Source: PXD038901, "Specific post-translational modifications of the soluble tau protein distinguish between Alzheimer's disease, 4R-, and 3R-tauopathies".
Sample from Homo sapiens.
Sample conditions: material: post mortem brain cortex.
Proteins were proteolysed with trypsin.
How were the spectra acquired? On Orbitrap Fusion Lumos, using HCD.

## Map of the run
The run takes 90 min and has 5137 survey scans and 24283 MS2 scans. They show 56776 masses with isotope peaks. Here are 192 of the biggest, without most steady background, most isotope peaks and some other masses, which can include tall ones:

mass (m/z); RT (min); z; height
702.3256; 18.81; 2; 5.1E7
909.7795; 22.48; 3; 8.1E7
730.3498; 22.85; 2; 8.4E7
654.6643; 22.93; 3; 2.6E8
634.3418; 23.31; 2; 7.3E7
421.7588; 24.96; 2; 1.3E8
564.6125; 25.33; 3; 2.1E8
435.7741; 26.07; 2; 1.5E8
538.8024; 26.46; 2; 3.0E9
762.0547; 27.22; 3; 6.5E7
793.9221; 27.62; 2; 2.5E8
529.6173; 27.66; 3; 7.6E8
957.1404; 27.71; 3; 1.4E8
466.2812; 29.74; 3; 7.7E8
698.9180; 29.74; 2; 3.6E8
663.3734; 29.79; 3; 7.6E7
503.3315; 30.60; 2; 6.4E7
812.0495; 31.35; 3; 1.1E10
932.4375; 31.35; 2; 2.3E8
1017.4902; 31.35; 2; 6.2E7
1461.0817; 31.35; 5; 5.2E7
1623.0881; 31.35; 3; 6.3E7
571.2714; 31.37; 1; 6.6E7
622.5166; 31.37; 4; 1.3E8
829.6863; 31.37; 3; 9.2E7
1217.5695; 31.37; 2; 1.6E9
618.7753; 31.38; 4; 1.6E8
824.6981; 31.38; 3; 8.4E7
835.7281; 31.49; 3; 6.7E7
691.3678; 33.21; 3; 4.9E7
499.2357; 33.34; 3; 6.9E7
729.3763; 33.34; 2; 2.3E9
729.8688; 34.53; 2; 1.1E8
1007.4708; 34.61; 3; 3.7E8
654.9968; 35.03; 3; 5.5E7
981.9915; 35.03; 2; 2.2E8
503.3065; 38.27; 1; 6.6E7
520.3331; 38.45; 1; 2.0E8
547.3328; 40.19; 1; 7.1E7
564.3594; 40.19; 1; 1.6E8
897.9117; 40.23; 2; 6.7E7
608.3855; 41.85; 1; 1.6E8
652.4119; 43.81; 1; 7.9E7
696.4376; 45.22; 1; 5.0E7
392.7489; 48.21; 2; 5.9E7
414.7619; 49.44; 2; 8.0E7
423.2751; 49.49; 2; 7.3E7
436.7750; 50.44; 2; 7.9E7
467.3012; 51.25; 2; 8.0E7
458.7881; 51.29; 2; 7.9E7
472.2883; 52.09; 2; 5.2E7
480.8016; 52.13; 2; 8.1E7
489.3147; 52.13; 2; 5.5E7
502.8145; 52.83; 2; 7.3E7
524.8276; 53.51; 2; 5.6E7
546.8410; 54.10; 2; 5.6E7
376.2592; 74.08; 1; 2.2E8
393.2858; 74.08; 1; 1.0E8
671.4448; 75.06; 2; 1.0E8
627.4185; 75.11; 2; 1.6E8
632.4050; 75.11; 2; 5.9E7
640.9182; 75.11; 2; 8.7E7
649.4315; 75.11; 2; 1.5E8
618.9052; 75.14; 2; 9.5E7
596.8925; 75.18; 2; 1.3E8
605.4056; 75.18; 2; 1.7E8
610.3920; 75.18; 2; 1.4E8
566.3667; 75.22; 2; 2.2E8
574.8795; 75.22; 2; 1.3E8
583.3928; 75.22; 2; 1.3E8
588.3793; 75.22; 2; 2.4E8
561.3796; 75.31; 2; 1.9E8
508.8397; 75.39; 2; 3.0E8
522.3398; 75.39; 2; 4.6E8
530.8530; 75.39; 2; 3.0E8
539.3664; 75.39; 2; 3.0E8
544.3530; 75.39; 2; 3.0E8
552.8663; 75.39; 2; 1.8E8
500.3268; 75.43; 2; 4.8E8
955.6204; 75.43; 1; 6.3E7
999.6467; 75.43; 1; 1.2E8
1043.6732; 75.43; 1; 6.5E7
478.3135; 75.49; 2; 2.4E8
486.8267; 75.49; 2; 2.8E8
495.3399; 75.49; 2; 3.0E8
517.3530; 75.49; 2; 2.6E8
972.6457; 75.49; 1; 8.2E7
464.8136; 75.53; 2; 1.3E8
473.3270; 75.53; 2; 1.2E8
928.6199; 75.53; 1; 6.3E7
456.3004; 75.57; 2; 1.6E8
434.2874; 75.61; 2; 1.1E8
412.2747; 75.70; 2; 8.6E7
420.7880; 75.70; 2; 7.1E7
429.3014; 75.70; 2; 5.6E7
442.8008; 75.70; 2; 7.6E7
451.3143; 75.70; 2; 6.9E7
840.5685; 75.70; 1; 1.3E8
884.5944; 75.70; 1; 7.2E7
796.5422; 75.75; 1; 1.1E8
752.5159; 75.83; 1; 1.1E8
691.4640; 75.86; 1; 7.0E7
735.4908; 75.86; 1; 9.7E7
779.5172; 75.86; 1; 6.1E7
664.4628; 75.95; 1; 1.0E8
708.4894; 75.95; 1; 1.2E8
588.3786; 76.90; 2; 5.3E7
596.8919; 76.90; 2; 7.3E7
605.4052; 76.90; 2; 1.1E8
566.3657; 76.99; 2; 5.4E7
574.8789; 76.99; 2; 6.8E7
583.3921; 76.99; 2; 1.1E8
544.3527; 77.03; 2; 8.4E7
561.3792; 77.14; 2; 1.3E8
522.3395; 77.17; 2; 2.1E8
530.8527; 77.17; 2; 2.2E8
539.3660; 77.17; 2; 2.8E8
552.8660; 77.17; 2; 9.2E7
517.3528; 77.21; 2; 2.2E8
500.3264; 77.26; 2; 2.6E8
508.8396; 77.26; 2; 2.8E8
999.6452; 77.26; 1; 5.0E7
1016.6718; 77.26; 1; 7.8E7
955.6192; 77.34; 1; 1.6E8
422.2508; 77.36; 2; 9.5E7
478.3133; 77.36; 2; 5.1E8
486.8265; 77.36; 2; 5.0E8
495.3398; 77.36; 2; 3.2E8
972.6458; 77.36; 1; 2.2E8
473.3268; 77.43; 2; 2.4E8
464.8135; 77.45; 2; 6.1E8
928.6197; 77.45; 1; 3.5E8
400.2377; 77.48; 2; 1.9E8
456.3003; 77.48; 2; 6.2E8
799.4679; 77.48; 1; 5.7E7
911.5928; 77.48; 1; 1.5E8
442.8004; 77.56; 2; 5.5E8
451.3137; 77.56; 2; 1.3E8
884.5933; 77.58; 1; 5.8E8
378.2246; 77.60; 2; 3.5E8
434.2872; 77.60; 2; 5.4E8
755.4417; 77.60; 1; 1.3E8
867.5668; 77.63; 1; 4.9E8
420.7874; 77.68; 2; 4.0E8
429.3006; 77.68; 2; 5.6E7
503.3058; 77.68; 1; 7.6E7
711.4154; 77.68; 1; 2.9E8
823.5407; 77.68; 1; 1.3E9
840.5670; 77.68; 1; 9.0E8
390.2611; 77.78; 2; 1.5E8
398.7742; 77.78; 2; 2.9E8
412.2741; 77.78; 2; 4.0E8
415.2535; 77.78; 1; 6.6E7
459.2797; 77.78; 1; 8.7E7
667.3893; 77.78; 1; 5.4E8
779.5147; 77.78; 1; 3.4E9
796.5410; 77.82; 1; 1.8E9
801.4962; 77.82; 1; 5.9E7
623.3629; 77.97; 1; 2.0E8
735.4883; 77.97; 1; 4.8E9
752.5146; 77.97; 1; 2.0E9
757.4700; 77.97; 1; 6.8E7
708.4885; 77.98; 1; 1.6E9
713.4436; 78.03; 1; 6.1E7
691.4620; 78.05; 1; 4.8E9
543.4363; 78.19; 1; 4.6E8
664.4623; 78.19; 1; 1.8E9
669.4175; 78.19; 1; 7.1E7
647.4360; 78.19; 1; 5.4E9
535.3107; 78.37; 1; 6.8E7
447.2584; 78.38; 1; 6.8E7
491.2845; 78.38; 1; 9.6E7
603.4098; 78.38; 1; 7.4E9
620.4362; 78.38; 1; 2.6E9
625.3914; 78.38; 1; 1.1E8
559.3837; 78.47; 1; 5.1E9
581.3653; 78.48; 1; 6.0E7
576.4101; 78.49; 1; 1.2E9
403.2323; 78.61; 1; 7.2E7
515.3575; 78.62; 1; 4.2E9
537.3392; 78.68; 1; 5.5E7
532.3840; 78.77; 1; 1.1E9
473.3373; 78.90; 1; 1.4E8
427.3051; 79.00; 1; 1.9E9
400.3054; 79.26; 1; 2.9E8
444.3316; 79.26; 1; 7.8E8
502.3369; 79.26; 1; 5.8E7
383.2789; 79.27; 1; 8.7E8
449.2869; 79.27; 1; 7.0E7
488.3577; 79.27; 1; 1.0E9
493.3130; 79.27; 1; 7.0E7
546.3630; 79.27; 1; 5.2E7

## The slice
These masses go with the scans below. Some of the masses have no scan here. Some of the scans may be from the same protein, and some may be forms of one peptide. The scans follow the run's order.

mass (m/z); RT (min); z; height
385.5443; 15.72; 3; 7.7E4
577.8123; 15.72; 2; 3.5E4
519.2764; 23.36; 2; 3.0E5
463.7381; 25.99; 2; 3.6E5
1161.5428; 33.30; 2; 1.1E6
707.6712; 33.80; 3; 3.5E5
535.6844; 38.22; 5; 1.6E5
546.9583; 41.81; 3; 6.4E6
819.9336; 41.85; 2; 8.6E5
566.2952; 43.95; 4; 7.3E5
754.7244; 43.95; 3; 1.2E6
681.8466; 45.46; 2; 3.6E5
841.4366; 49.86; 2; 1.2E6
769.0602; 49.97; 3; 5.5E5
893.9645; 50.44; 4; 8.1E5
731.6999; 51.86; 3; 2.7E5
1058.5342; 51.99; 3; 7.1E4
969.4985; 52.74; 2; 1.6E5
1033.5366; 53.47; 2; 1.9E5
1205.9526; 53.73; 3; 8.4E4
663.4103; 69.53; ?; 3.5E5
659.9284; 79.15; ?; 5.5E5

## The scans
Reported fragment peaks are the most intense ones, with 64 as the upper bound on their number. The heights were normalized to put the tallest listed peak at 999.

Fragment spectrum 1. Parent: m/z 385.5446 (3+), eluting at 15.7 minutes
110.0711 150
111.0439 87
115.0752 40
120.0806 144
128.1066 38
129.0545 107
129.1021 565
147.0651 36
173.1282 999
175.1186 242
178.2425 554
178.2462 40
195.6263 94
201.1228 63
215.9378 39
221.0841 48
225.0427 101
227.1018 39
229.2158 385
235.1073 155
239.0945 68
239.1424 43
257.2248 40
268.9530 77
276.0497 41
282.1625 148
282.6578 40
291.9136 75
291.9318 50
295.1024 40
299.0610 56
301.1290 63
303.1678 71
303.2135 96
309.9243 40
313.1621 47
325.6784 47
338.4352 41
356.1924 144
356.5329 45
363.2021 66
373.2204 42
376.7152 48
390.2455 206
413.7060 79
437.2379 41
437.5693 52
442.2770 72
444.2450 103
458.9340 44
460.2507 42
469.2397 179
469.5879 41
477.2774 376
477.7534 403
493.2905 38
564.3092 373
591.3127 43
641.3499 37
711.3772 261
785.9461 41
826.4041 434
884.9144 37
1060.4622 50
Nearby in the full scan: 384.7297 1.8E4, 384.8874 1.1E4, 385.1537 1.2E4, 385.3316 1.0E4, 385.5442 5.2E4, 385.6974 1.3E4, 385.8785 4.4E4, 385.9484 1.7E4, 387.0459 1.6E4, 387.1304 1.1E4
Interpreted peaks: 173.1282 [a(2)+]; 826.4041 [y(7)+]; 477.7534 [y(8)++]; 477.2774 [y(4)+]; 564.3092 [y(5)+]; 711.3772 [y(6)+]; 175.1186 [y(1)+]; 390.2455 [y(3)+]; 469.2397 [y(8)-NH3++]; 235.1073 [internal FS]; 120.0806 [imm F]; 356.1924 [y(6)++]; 444.2450 [b(4)+]; 303.2135 [y(2)+]; 195.6263 [y(3)++]; 413.7060 [y(7)++]; 303.1678 [internal SSK]; 201.1228 [b(2)+]; 356.5329 [y(9)+++]; 239.1424 [y(4)++]; 591.3127 [b(5)+]; 373.2204 [y(3)-NH3+]; 460.2507 [y(4)-NH3+]; 282.6578 [y(5)++]
Proposed peptides:
  SLKDFSSSKR - 99%

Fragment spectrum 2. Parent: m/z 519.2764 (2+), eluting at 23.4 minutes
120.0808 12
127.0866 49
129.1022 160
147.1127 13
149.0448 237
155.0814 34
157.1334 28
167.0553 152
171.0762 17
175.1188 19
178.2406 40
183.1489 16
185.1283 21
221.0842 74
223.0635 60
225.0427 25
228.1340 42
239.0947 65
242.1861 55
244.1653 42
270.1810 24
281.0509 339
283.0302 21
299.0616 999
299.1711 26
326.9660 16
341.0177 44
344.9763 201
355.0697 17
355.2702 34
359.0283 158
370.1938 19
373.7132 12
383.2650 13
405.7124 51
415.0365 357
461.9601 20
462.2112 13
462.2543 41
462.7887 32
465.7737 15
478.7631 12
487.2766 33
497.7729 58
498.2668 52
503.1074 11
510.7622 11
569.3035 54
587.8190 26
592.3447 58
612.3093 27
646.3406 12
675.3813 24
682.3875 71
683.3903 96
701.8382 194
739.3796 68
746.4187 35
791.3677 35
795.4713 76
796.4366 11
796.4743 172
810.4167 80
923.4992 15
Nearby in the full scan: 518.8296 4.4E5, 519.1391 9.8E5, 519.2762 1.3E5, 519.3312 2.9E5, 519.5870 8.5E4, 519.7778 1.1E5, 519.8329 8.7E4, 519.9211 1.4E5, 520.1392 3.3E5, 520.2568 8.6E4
Interpreted peaks: 129.1022 [y(1)-H2O+]; 810.4167 [y(7)+]; 739.3796 [y(6)+]; 592.3447 [y(5)+]; 405.7124 [y(7)++]; 244.1653 [y(2)+]; 228.1340 [b(2)+]; 462.2543 [y(8)++]; 746.4187 [y(7)-CH4SO+]; 487.2766 [precursor-CH4SO++]; 299.1711 [b(3)+]; 675.3813 [y(6)-CH4SO+]; 370.1938 [y(6)++]; 923.4992 [y(8)+]; 147.1127 [y(1)+]; 373.7132 [y(7)-CH4SO++]; 510.7622 [precursor-NH3++]
Proposed peptides:
  (carb)-ALAM(ox)GYKPK - 35%
  other - 65%

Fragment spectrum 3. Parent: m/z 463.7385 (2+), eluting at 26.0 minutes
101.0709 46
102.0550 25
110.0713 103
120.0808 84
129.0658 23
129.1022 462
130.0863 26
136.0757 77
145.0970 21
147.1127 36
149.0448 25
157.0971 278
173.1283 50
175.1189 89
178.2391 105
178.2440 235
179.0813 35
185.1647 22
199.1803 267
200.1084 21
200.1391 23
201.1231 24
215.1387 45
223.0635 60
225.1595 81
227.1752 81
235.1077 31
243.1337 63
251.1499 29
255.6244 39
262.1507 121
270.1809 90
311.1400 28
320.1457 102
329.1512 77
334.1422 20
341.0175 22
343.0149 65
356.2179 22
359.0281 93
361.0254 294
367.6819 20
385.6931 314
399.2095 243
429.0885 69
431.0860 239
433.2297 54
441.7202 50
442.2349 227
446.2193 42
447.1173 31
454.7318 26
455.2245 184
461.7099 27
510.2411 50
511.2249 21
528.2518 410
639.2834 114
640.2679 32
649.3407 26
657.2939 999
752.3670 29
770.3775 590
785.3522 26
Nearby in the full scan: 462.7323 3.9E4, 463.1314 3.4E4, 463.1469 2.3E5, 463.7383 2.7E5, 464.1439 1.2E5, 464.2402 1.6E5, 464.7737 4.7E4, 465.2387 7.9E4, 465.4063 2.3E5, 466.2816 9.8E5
Interpreted peaks: 657.2939 [y(5)+]; 770.3775 [y(6)+]; 129.1022 [a(1)+]; 528.2518 [y(4)+]; 385.6931 [y(6)++]; 157.0971 [b(1)+]; 399.2095 [y(3)+]; 455.2245 [precursor-NH3++]; 262.1507 [y(2)+]; 639.2834 [y(5)-H2O+]; 110.0713 [imm H]; 320.1457 [y(5)-H2O++]; 270.1809 [b(2)+]; 175.1189 [y(1)+]; 329.1512 [y(5)++]; 243.1337 [internal LE]; 510.2411 [y(4)-H2O+]; 215.1387 [internal LE-CO]; 255.6244 [y(4)-H2O++]; 640.2679 [y(5)-NH3+]; 454.7318 [precursor-H2O++]; 102.0550 [imm E]; 511.2249 [y(4)-NH3+]
Proposed peptides:
  (carb)-LLEEHSR - 85%
  other - 15%

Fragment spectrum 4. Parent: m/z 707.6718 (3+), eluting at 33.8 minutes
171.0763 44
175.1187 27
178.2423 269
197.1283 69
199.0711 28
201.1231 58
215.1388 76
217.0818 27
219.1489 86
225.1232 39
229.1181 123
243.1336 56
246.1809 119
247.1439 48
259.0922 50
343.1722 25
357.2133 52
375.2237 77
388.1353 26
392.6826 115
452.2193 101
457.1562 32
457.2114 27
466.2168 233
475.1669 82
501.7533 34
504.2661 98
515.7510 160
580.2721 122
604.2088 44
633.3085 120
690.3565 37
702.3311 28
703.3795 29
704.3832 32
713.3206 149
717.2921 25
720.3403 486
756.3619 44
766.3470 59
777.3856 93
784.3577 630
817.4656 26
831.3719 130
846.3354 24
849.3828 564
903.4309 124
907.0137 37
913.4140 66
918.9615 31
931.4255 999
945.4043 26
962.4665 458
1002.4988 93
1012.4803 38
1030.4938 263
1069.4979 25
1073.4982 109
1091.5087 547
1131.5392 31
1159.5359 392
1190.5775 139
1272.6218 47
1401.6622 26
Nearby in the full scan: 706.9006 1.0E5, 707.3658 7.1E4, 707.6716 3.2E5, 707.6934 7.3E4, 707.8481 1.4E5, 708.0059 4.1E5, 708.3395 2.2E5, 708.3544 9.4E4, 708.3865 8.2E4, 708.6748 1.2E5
Interpreted peaks: 931.4255 [b(9)+]; 784.3577 [b(8)+]; 849.3828 [y(7)+]; 1091.5087 [y(9)+]; 720.3403 [y(6)+]; 962.4665 [y(8)+]; 1159.5359 [b(11)+]; 1030.4938 [b(10)+]; 466.2168 [b(9)++]; 515.7510 [b(10)++]; 713.3206 [b(7)+]; 1190.5775 [y(10)+]; 831.3719 [y(7)-H2O+]; 903.4309 [a(9)+]; 229.1181 [internal VE]; 580.2721 [b(11)++]; 633.3085 [y(5)+]; 246.1809 [y(2)+]; 392.6826 [b(8)++]; 1073.4982 [y(9)-H2O+]; 504.2661 [y(4)+]; 1002.4988 [a(10)+]; 219.1489 [internal FV-CO]; 475.1669 [internal ESEE]; 375.2237 [y(3)+]; 215.1388 [internal EL-CO]; 913.4140 [b(9)-H2O+]; 766.3470 [b(8)-H2O+]; 201.1231 [internal VE-CO]; 243.1336 [internal EL]; 357.2133 [y(3)-H2O+]; 259.0922 [internal EE]; 247.1439 [internal FV]; 1272.6218 [b(12)+]; 756.3619 [a(8)+]; 225.1232 [internal EL-H2O]; 1012.4803 [b(10)-H2O+]; 1131.5392 [a(11)+]; 702.3311 [y(6)-H2O+]; 199.0711 [internal ES-H2O]; 457.2114 [b(9)-H2O++]; 217.0818 [internal ES]; 1401.6622 [b(13)+]; 388.1353 [internal EEE]; 343.1722 [b(3)+]
Proposed peptides:
  EGRPSGEAFVELESEEEVK - 99%

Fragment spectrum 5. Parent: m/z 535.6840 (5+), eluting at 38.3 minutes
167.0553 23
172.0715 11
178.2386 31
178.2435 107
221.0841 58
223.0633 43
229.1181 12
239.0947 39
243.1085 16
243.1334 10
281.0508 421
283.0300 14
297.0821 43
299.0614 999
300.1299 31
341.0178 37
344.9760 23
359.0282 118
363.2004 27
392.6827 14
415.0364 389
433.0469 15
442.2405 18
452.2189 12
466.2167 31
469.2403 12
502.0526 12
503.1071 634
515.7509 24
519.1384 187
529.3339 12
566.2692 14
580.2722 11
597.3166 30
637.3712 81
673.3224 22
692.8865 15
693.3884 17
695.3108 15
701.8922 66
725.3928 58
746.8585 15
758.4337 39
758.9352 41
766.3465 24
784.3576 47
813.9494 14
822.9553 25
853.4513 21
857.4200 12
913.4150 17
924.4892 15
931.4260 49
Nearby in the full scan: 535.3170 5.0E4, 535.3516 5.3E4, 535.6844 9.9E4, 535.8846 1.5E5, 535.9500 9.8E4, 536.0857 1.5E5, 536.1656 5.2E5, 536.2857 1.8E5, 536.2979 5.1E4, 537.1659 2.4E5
Relative to scan 4, the neutral mass is about 553.39 Da heavier. Recurring here: that scan's b(8)+, b(8)++, b(9)+, b(9)++, b(10)++ and b(11)++.
Interpreted peaks: 637.3712 [y(11)++]; 701.8922 [y(12)++]; 931.4260 [b(9)+]; 784.3576 [b(8)+]; 758.9352 [y(13)++ isotope]; 758.4337 [y(13)++]; 466.2167 [b(9)++]; 822.9553 [y(14)++]; 766.3465 [b(8)-H2O+]; 515.7509 [b(10)++]; 913.4150 [b(9)-H2O+]; 693.3884 [y(12)-H2O++ isotope]; 692.8865 [y(12)-H2O++]; 695.3108 [b(7)-H2O+]; 566.2692 [b(6)-H2O+]; 813.9494 [y(14)-H2O++]; 392.6827 [b(8)++]; 529.3339 [y(9)++]; 580.2722 [b(11)++]
Proposed peptides:
  EGRPSGEAFVELESEEEVKLALKK - 90%

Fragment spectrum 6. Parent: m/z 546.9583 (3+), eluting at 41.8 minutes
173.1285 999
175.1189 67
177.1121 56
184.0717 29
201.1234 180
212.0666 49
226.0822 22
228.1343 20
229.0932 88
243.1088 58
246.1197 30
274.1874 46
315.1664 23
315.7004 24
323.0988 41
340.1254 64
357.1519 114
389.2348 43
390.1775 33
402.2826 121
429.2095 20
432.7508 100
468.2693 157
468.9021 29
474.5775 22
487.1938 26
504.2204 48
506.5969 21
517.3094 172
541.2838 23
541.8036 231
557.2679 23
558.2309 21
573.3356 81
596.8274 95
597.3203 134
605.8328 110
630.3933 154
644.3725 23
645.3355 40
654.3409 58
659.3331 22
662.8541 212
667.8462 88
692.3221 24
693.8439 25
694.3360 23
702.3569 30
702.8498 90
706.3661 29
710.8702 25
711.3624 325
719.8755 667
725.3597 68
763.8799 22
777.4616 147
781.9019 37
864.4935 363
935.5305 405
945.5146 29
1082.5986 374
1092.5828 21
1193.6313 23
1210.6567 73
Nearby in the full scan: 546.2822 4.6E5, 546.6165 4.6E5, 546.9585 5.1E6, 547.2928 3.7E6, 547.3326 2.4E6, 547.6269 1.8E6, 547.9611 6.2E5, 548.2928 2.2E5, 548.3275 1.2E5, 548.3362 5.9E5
Interpreted peaks: 173.1285 [a(2)+]; 719.8755 [y(12)++]; 935.5305 [y(8)+]; 1082.5986 [y(9)+]; 864.4935 [y(7)+]; 711.3624 [y(12)-NH3++]; 541.8036 [y(9)++]; 662.8541 [y(11)++]; 201.1234 [b(2)+]; 517.3094 [y(4)+]; 468.2693 [y(8)++]; 630.3933 [y(5)+]; 777.4616 [y(6)+]; 597.3203 [y(10)-NH3++]; 402.2826 [y(3)+]; 357.1519 [internal NNQ]; 605.8328 [y(10)++]; 432.7508 [y(7)++]; 596.8274 [y(10)-H2O++]; 229.0932 [internal NN]; 1210.6567 [y(10)+]; 175.1189 [y(1)+]; 654.3409 [y(11)-NH3++]; 243.1088 [internal NQ]; 504.2204 [internal NNQF]; 274.1874 [y(2)+]; 389.2348 [y(6)++]; 390.1775 [internal NQF]; 710.8702 [y(12)-H2O++]; 315.7004 [y(5)++]; 1193.6313 [y(10)-NH3+]; 557.2679 [b(5)+]; 315.1664 [b(3)+]; 541.2838 [precursor-NH3+++]; 429.2095 [b(4)+]; 228.1343 [internal LN]
Proposed peptides:
  SLNNQFASFIDKVR - 99%

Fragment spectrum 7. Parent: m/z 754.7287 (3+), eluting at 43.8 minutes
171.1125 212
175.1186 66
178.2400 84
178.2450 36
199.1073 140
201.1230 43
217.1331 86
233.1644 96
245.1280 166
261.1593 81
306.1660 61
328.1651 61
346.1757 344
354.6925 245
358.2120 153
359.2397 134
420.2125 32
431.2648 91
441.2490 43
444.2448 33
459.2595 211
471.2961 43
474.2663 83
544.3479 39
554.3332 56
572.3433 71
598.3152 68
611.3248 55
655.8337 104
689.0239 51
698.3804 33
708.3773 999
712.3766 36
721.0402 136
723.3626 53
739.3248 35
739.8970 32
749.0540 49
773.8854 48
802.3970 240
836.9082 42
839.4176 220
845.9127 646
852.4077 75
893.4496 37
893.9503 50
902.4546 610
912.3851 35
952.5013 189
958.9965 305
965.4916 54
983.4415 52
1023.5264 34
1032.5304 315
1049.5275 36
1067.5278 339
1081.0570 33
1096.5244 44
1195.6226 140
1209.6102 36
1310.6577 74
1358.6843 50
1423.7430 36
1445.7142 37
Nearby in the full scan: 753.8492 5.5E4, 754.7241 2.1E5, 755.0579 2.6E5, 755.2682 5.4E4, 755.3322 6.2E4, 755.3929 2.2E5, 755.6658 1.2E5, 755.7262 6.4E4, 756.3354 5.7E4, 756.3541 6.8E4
Interpreted peaks: 708.3773 [y(6)+]; 845.9127 [y(15)++]; 902.4546 [y(16)++]; 346.1757 [b(3)+]; 1032.5304 [y(18)++]; 958.9965 [y(17)++]; 354.6925 [y(6)++]; 802.3970 [y(14)++]; 839.4176 [y(7)+]; 171.1125 [a(2)+]; 459.2595 [b(4)+]; 952.5013 [y(8)+]; 245.1280 [internal PF]; 358.2120 [internal PFL]; 1195.6226 [b(11)+]; 199.1073 [b(2)+]; 721.0402 [y(19)+++]; 359.2397 [y(3)+]; 655.8337 [b(12)++]; 233.1644 [internal FL-CO]; 431.2648 [a(4)+]; 217.1331 [internal PF-CO]; 474.2663 [y(4)+]; 261.1593 [internal FL]; 1310.6577 [b(12)+]; 572.3433 [b(5)+]; 598.3152 [b(11)++]; 175.1186 [y(1)+]; 328.1651 [b(3)-H2O+]; 306.1660 [y(5)++]; 554.3332 [b(5)-H2O+]; 611.3248 [y(5)+]; 723.3626 [y(12)++]; 893.9503 [y(16)-H2O++ isotope]; 1358.6843 [y(11)+]; 749.0540 [precursor-NH3+++]; 773.8854 [y(13)++]; 201.1230 [internal LS]; 471.2961 [internal PFLL]; 441.2490 [b(4)-H2O+]; 836.9082 [y(15)-H2O++]; 544.3479 [a(5)+]; 893.4496 [y(16)-H2O++]; 1445.7142 [y(12)+]; 1423.7430 [b(13)+]; 712.3766 [b(13)++]; 1049.5275 [b(10)-H2O+]; 1023.5264 [y(18)-H2O++]; 1081.0570 [y(19)++]; 698.3804 [b(7)-H2O+]; 420.2125 [y(7)++]
Proposed peptides:
  TPFLLSGTSYKDLMPHDLAR - 90%

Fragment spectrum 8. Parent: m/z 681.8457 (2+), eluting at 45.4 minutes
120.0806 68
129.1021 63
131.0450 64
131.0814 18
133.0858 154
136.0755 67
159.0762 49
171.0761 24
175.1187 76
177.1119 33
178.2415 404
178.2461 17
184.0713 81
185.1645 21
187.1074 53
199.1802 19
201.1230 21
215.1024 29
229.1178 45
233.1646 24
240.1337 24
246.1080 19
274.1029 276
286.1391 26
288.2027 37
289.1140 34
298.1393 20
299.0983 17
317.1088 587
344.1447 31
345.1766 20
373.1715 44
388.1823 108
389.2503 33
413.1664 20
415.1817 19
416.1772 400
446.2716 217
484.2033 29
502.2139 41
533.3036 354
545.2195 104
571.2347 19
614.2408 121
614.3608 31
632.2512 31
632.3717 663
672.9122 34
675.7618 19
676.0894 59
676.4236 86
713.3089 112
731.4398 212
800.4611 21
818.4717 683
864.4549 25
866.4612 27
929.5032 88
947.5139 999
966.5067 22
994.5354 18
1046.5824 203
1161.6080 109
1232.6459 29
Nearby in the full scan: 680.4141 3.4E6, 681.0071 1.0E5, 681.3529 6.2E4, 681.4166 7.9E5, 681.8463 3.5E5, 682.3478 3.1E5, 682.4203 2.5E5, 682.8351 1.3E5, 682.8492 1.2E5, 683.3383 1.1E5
Interpreted peaks: 947.5139 [y(9)+]; 818.4717 [y(8)+]; 632.3717 [y(6)+]; 317.1088 [b(3)+]; 416.1772 [b(4)+]; 533.3036 [y(5)+]; 446.2716 [y(4)+]; 731.4398 [y(7)+]; 1046.5824 [y(10)+]; 614.2408 [b(6)-H2O+]; 713.3089 [b(7)-H2O+]; 1161.6080 [y(11)+]; 388.1823 [a(4)+]; 545.2195 [b(5)+]; 929.5032 [y(9)-H2O+]; 184.0713 [b(2)-H2O+]; 175.1187 [y(1)+]; 131.0450 [b(1)+]; 187.1074 [internal SV]; 159.0762 [internal GT]; 229.1178 [internal VE]; 288.2027 [y(2)+]; 289.1140 [a(3)+]; 389.2503 [y(3)+]; 614.3608 [y(6)-H2O+]; 632.2512 [b(6)+]; 344.1447 [internal DVE]; 1232.6459 [y(12)+]; 215.1024 [internal DV]; 286.1391 [internal ADV]; 800.4611 [y(8)-H2O+]; 201.1230 [internal VE-CO]; 345.1766 [internal VSGT]; 415.1817 [internal ADVE]; 246.1080 [internal SGT]; 131.0814 [internal GT-CO]; 299.0983 [b(3)-H2O+]
Proposed peptides:
  (carb)-SADVESVVSGTLR - 90%

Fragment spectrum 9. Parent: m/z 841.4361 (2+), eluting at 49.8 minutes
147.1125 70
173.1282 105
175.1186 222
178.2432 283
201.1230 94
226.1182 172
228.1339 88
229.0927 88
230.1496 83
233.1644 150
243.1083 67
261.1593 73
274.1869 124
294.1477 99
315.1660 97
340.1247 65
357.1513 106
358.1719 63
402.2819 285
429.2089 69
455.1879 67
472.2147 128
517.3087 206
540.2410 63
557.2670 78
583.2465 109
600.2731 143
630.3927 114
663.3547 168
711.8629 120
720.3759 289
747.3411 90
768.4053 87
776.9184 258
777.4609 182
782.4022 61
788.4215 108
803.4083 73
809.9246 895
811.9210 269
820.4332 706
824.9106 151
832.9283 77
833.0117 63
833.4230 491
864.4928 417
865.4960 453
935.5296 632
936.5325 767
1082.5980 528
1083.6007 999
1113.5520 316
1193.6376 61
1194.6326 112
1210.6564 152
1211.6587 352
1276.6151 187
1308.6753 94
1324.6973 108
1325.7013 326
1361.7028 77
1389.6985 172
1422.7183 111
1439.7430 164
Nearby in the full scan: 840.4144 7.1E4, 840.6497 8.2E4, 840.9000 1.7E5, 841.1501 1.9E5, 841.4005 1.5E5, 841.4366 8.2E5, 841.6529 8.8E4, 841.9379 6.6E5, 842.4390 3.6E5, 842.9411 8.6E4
Compared with scan 6, the neutral mass is about 43.00 Da heavier. Shared peaks include that scan's y(3)+, y(4)+, y(5)+, y(6)+, y(7)+, y(8)+, y(9)+ and y(10)+. Moved by the same mass: scan 6's b(3)+ to 358.1719, b(4)+ to 472.2147, b(5)+ to 600.2731.
Interpreted peaks: 935.5296 [y(8)+]; 1082.5980 [y(9)+]; 865.4960 [y(7)+ isotope]; 864.4928 [y(7)+]; 402.2819 [y(3)+]; 175.1186 [y(1)+]; 517.3087 [y(4)+]; 777.4609 [y(6)+]; 226.1182 [b(2)-H2O+]; 1210.6564 [y(10)+]; 600.2731 [b(5)+]; 472.2147 [b(4)+]; 274.1869 [y(2)+]; 630.3927 [y(5)+]; 583.2465 [b(5)-NH3+]; 1324.6973 [y(11)+]; 357.1513 [internal NNQ]; 747.3411 [b(6)+]; 832.9283 [precursor-NH3++]; 455.1879 [b(4)-NH3+]; 358.1719 [b(3)+]; 1193.6376 [y(10)-NH3+]
Proposed peptides:
  (carb)-SLNNQFASFIDKVR - 85%
  other - 15%

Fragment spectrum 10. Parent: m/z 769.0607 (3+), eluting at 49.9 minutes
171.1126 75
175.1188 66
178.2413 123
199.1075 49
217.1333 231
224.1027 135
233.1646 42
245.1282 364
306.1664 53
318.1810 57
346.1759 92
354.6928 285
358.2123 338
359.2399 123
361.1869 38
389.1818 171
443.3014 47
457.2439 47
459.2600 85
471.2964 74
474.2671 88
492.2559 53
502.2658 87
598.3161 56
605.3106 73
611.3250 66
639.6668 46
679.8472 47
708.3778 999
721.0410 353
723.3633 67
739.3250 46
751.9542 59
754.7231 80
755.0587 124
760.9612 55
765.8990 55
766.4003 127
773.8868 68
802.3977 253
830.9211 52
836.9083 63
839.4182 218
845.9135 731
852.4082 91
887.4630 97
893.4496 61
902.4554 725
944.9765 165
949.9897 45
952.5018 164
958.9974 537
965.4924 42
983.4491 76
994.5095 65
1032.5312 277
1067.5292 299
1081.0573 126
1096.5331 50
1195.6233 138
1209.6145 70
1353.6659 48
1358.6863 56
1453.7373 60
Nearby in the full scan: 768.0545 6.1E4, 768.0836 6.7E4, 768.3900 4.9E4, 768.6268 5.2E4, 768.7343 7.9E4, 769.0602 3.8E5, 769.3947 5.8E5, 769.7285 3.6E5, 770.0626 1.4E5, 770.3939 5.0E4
Against scan 7, this peptide measures about 43.00 Da heavier. Shared peaks include scan 7's y(13)++, y(14)++, y(15)++, y(16)++, y(17)++, y(18)++, y(19)++ and y(19)+++. Moved by the same mass: that scan's b(3)+ to 389.1818, b(4)+ to 502.2658, b(12)+ to 1353.6659.
Interpreted peaks: 708.3778 [y(6)+]; 845.9135 [y(15)++]; 902.4554 [y(16)++]; 958.9974 [y(17)++]; 245.1282 [internal PF]; 721.0410 [y(19)+++]; 358.2123 [internal PFL]; 1067.5292 [y(9)+]; 354.6928 [y(6)++]; 1032.5312 [y(18)++]; 802.3977 [y(14)++]; 217.1333 [internal PF-CO]; 839.4182 [y(7)+]; 389.1818 [b(3)+]; 952.5018 [y(8)+]; 1195.6233 [y(10)+]; 224.1027 [b(2)-H2O+]; 1081.0573 [y(19)++]; 359.2399 [y(3)+]; 346.1759 [y(6)-NH3++]; 474.2671 [y(4)+]; 502.2658 [b(4)+]; 471.2964 [internal PFLL]; 773.8868 [y(13)++]; 723.3633 [y(12)++]; 611.3250 [y(5)+]; 175.1188 [y(1)+]; 836.9083 [y(15)-H2O++]; 893.4496 [y(16)-H2O++]; 1358.6863 [y(11)+]; 598.3161 [y(10)++]; 306.1664 [y(5)++]; 1353.6659 [b(12)+]; 457.2439 [y(4)-NH3+]; 679.8472 [y(11)++]; 639.6668 [y(17)+++]; 949.9897 [y(17)-H2O++]; 361.1869 [a(3)+]
Proposed peptides:
  (carb)-TPFLLSGTSYKDLMPHDLAR - 90%

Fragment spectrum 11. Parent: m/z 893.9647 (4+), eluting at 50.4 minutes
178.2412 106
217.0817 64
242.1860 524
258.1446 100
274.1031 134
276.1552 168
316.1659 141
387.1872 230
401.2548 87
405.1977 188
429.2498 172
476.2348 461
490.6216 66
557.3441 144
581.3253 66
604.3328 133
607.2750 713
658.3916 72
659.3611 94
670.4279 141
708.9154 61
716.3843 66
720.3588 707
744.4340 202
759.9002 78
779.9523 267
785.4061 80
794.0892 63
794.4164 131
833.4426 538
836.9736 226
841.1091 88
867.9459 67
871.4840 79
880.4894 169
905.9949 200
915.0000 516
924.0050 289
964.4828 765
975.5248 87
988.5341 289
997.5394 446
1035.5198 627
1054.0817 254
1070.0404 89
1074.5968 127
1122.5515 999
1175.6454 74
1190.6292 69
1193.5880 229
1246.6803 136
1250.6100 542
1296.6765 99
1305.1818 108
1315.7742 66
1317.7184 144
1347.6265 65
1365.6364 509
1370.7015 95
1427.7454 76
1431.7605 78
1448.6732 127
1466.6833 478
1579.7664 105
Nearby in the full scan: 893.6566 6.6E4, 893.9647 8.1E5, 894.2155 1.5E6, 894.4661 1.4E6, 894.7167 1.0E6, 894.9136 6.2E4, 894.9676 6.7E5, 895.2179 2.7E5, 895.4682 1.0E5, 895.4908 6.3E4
Interpreted peaks: 1122.5515 [y(10)+]; 964.4828 [y(8)+]; 607.2750 [y(5)+]; 720.3588 [y(6)+]; 1035.5198 [y(9)+]; 1250.6100 [y(12)+]; 833.4426 [y(7)+]; 242.1860 [b(2)+]; 915.0000 [b(18)-H2O++]; 1365.6364 [y(13)+]; 1466.6833 [y(14)+]; 476.2348 [y(4)+]; 997.5394 [b(19)++]; 988.5341 [b(19)-H2O++]; 924.0050 [b(18)++]; 779.9523 [b(15)++]; 1054.0817 [b(20)++]; 387.1872 [y(3)-H2O+]; 1193.5880 [y(11)+]; 836.9736 [b(16)++]; 744.4340 [b(14)++]; 405.1977 [y(3)+]; 429.2498 [internal PAFI]; 880.4894 [b(17)++]; 276.1552 [y(2)+]; 557.3441 [b(5)+]; 316.1659 [internal PAF]; 670.4279 [b(6)+]; 274.1031 [internal TDG]; 794.4164 [b(23)+++ isotope]; 1448.6732 [y(14)-H2O+]; 1305.1818 [b(26)++]; 1579.7664 [y(15)+]; 258.1446 [y(2)-H2O+]; 1296.6765 [b(26)-NH3++]; 1370.7015 [b(27)++]; 871.4840 [b(17)-H2O++]; 658.3916 [b(12)++]; 1190.6292 [b(23)++]; 1315.7742 [b(12)+]; 1347.6265 [y(13)-H2O+]; 217.0817 [internal TD]; 794.0892 [b(23)+++]; 708.9154 [b(13)++]
Proposed peptides:
  LKPAFIKPYGTVTAANSSFLTDGASAMLIMAEEK - 99%

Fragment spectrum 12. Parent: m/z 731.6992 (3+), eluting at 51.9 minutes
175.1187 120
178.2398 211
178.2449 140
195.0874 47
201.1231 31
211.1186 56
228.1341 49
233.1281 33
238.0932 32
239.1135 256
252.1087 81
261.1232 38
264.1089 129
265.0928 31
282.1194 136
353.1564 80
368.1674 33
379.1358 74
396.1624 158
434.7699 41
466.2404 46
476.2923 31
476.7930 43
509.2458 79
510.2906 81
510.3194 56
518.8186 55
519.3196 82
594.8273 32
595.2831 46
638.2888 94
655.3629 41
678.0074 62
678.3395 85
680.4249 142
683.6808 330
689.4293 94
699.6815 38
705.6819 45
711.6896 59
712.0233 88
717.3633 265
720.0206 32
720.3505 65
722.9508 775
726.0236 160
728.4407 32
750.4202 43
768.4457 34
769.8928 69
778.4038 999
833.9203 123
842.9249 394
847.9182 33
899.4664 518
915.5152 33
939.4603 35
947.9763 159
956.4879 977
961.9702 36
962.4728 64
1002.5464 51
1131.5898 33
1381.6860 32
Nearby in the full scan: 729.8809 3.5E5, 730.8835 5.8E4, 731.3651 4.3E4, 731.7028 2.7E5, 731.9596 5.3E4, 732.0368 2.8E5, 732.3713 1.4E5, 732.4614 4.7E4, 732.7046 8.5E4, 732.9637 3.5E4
Interpreted peaks: 778.4038 [y(12)++]; 956.4879 [y(15)++]; 899.4664 [y(14)++]; 842.9249 [y(13)++]; 683.6808 [y(16)+++]; 726.0236 [precursor-NH3+++]; 947.9763 [y(15)-NH3++]; 396.1624 [b(3)+]; 282.1194 [b(2)+]; 264.1089 [b(2)-H2O+]; 833.9203 [y(13)-H2O++]; 175.1187 [y(1)+]; 638.2888 [b(5)+]; 510.2906 [y(8)++]; 252.1087 [internal HN]; 509.2458 [b(4)+]; 379.1358 [b(3)-NH3+]; 769.8928 [y(12)-NH3++]; 1002.5464 [y(8)-NH3+]; 228.1341 [internal NL]; 655.3629 [y(5)-NH3+]; 261.1232 [internal PY]; 768.4457 [y(6)-NH3+]; 915.5152 [y(7)-NH3+]; 233.1281 [internal PY-CO]; 1131.5898 [y(9)-NH3+]
Proposed peptides:
  (carb)-THNLEPYFESFINNLRR - 40%
  other - 60%

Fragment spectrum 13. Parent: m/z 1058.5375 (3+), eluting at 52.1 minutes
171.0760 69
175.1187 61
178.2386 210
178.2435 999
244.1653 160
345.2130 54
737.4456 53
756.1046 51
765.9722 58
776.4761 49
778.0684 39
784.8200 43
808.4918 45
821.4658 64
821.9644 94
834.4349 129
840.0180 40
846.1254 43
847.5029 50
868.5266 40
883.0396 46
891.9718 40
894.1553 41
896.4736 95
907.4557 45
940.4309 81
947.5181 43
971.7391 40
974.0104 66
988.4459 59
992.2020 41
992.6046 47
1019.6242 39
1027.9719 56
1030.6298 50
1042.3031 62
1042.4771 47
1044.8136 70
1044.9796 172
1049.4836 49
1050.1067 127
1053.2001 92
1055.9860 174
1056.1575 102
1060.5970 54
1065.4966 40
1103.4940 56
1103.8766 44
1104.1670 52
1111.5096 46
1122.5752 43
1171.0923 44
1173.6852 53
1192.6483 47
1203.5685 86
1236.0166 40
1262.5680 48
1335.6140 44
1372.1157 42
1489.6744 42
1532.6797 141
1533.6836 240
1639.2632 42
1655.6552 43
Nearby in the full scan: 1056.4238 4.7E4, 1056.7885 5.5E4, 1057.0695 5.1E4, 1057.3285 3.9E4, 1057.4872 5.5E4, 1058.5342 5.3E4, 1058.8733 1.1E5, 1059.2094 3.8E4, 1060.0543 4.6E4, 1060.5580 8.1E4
Interpreted peaks: 1533.6836 [b(12)+ isotope]; 244.1653 [y(2)+]; 1532.6797 [b(12)+]; 834.4349 [y(8)+]; 821.9644 [y(15)++ isotope]; 940.4309 [b(7)+]; 821.4658 [y(15)++]; 1103.4940 [b(8)+]; 1060.5970 [y(10)+]; 345.2130 [y(3)+]; 1173.6852 [y(11)+]; 947.5181 [y(9)+]
Proposed peptides:
  (carb)-AYLRDFMYVSQDPKDQLLLGPTYATPK - 30%
  other - 70%

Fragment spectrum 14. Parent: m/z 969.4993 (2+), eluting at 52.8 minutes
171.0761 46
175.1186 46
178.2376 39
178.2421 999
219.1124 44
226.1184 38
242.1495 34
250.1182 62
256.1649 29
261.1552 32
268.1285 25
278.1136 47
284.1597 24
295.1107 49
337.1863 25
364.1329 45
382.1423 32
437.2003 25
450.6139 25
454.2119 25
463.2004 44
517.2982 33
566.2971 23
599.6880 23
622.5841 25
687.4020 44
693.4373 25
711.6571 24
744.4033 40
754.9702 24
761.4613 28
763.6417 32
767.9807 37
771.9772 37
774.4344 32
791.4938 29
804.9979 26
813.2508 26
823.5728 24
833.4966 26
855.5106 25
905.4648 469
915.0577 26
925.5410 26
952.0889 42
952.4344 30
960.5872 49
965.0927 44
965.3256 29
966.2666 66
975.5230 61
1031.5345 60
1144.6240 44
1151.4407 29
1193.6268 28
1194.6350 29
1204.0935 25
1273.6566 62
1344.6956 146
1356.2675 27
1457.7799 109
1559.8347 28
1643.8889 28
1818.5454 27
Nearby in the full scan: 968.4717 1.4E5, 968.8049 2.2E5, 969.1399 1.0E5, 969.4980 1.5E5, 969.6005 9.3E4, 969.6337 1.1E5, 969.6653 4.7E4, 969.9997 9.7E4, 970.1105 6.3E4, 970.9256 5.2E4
Interpreted peaks: 1344.6956 [y(13)+]; 1457.7799 [y(14)+]; 1273.6566 [y(12)+]; 1031.5345 [y(10)+]; 295.1107 [b(2)+]; 364.1329 [b(3)-H2O+]; 1144.6240 [y(11)+]; 463.2004 [b(4)-H2O+]; 687.4020 [y(7)+]; 517.2982 [y(5)+]; 774.4344 [y(8)+]; 382.1423 [b(3)+]; 1643.8889 [y(16)+]
Proposed peptides:
  YMSVIAELEQSGLGAELK - 99%

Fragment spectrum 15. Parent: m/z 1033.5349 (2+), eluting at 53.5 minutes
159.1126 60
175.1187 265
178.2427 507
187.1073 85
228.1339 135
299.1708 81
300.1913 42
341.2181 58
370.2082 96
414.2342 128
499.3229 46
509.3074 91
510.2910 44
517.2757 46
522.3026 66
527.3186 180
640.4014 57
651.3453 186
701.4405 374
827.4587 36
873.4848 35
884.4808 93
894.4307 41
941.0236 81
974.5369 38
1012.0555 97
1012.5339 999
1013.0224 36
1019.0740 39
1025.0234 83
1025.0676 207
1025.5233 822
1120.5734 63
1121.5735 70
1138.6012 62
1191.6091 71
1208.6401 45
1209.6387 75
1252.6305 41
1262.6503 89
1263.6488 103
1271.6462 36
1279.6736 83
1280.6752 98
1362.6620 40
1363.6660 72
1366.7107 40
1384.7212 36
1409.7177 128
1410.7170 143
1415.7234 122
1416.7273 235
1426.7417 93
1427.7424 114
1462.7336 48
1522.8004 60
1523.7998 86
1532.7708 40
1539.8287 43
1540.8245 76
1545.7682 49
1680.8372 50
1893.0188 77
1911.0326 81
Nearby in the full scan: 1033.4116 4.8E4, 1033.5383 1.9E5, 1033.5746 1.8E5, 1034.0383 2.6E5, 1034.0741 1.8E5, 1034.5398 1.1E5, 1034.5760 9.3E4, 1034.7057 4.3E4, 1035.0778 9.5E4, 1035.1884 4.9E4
Interpreted peaks: 175.1187 [y(1)+]; 651.3453 [y(5)+]; 228.1339 [b(2)+]; 1415.7234 [b(13)+]; 370.2082 [b(4)+]; 1025.0234 [precursor-NH3++]; 299.1708 [b(3)+]; 522.3026 [y(4)+]; 517.2757 [b(5)+]; 894.4307 [y(7)+]; 1362.6620 [y(11)-NH3+]; 1532.7708 [y(13)-NH3+]
Proposed peptides:
  (carb)-LAAAFAVSRLEQDEYALR - 35%
  other - 65%

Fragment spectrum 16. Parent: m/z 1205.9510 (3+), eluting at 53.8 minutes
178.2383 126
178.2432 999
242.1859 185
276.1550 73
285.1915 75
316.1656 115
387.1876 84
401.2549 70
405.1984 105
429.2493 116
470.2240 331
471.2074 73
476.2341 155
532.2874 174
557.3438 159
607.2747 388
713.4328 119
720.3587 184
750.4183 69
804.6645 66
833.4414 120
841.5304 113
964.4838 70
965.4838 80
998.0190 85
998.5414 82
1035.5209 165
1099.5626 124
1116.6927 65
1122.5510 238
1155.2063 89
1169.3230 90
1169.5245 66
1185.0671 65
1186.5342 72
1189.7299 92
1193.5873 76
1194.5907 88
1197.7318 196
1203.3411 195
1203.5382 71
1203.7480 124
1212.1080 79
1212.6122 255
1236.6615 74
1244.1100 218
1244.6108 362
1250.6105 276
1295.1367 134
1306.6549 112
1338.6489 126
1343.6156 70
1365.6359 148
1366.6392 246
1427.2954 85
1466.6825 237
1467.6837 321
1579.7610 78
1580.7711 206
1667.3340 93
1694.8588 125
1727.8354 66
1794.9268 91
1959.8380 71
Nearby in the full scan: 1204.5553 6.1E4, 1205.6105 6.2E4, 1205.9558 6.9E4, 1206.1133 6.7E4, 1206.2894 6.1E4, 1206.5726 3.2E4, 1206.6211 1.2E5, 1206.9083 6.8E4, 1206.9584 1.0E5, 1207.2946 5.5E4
Interpreted peaks: no assignments
Proposed peptides: no confident match

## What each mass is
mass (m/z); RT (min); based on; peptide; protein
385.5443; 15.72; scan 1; SLKDFSSSKR; STXBP1
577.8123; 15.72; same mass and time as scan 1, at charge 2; SLKDFSSSKR; STXBP1
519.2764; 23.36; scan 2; (carb)-ALAM(ox)GYKPK (only a guess); HADHB, if the peptide is right
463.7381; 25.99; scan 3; (carb)-LLEEHSR; ALDH4A1
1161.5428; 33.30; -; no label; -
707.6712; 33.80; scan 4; EGRPSGEAFVELESEEEVK; HNRNPH2
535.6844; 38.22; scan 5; EGRPSGEAFVELESEEEVKLALKK; HNRNPH2
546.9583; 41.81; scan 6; SLNNQFASFIDKVR; KRT1 (or a close relative)
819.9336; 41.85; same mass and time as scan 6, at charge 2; SLNNQFASFIDKVR; KRT1 (or a close relative)
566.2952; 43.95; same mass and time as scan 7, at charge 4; TPFLLSGTSYKDLMPHDLAR; HADHB
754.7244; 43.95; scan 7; TPFLLSGTSYKDLMPHDLAR; HADHB
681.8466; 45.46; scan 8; (carb)-SADVESVVSGTLR; ALDH4A1
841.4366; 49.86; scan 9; (carb)-SLNNQFASFIDKVR; KRT1 (or a close relative)
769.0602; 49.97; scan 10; (carb)-TPFLLSGTSYKDLMPHDLAR; HADHB
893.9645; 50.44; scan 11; LKPAFIKPYGTVTAANSSFLTDGASAMLIMAEEK; HADHB
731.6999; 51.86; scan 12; (carb)-THNLEPYFESFINNLRR (only a guess); KRT1 (or a close relative), if the peptide is right
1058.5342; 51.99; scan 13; (carb)-AYLRDFMYVSQDPKDQLLLGPTYATPK (only a guess); HADHB, if the peptide is right
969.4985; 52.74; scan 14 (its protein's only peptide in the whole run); YMSVIAELEQSGLGAELK; ATPAF1 (rests on one peptide)
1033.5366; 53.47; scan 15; (carb)-LAAAFAVSRLEQDEYALR (only a guess); HADHB, if the peptide is right
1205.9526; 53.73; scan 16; no label; -
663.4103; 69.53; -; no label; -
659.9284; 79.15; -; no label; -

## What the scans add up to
- Scans 3 and 8: 2 peptides of Delta-1-pyrroline-5-carboxylate dehydrogenase, mitochondrial (ALDH4A1, P30038). These scans cover residues 326-338 and 368-374 of its 563 residues.
- Scans 4 and 5: 2 peptides of Heterogeneous nuclear ribonucleoprotein H2 (HNRNPH2, P55795). These scans cover residues 50-73 of its 449 residues.
- Scans 7, 10 and 11: 2 peptides of Trifunctional enzyme subunit beta, mitochondrial (HADHB, P55084). These scans cover residues 62-81 and 292-325 of its 474 residues. Scans 2, 13 and 15 may belong here too.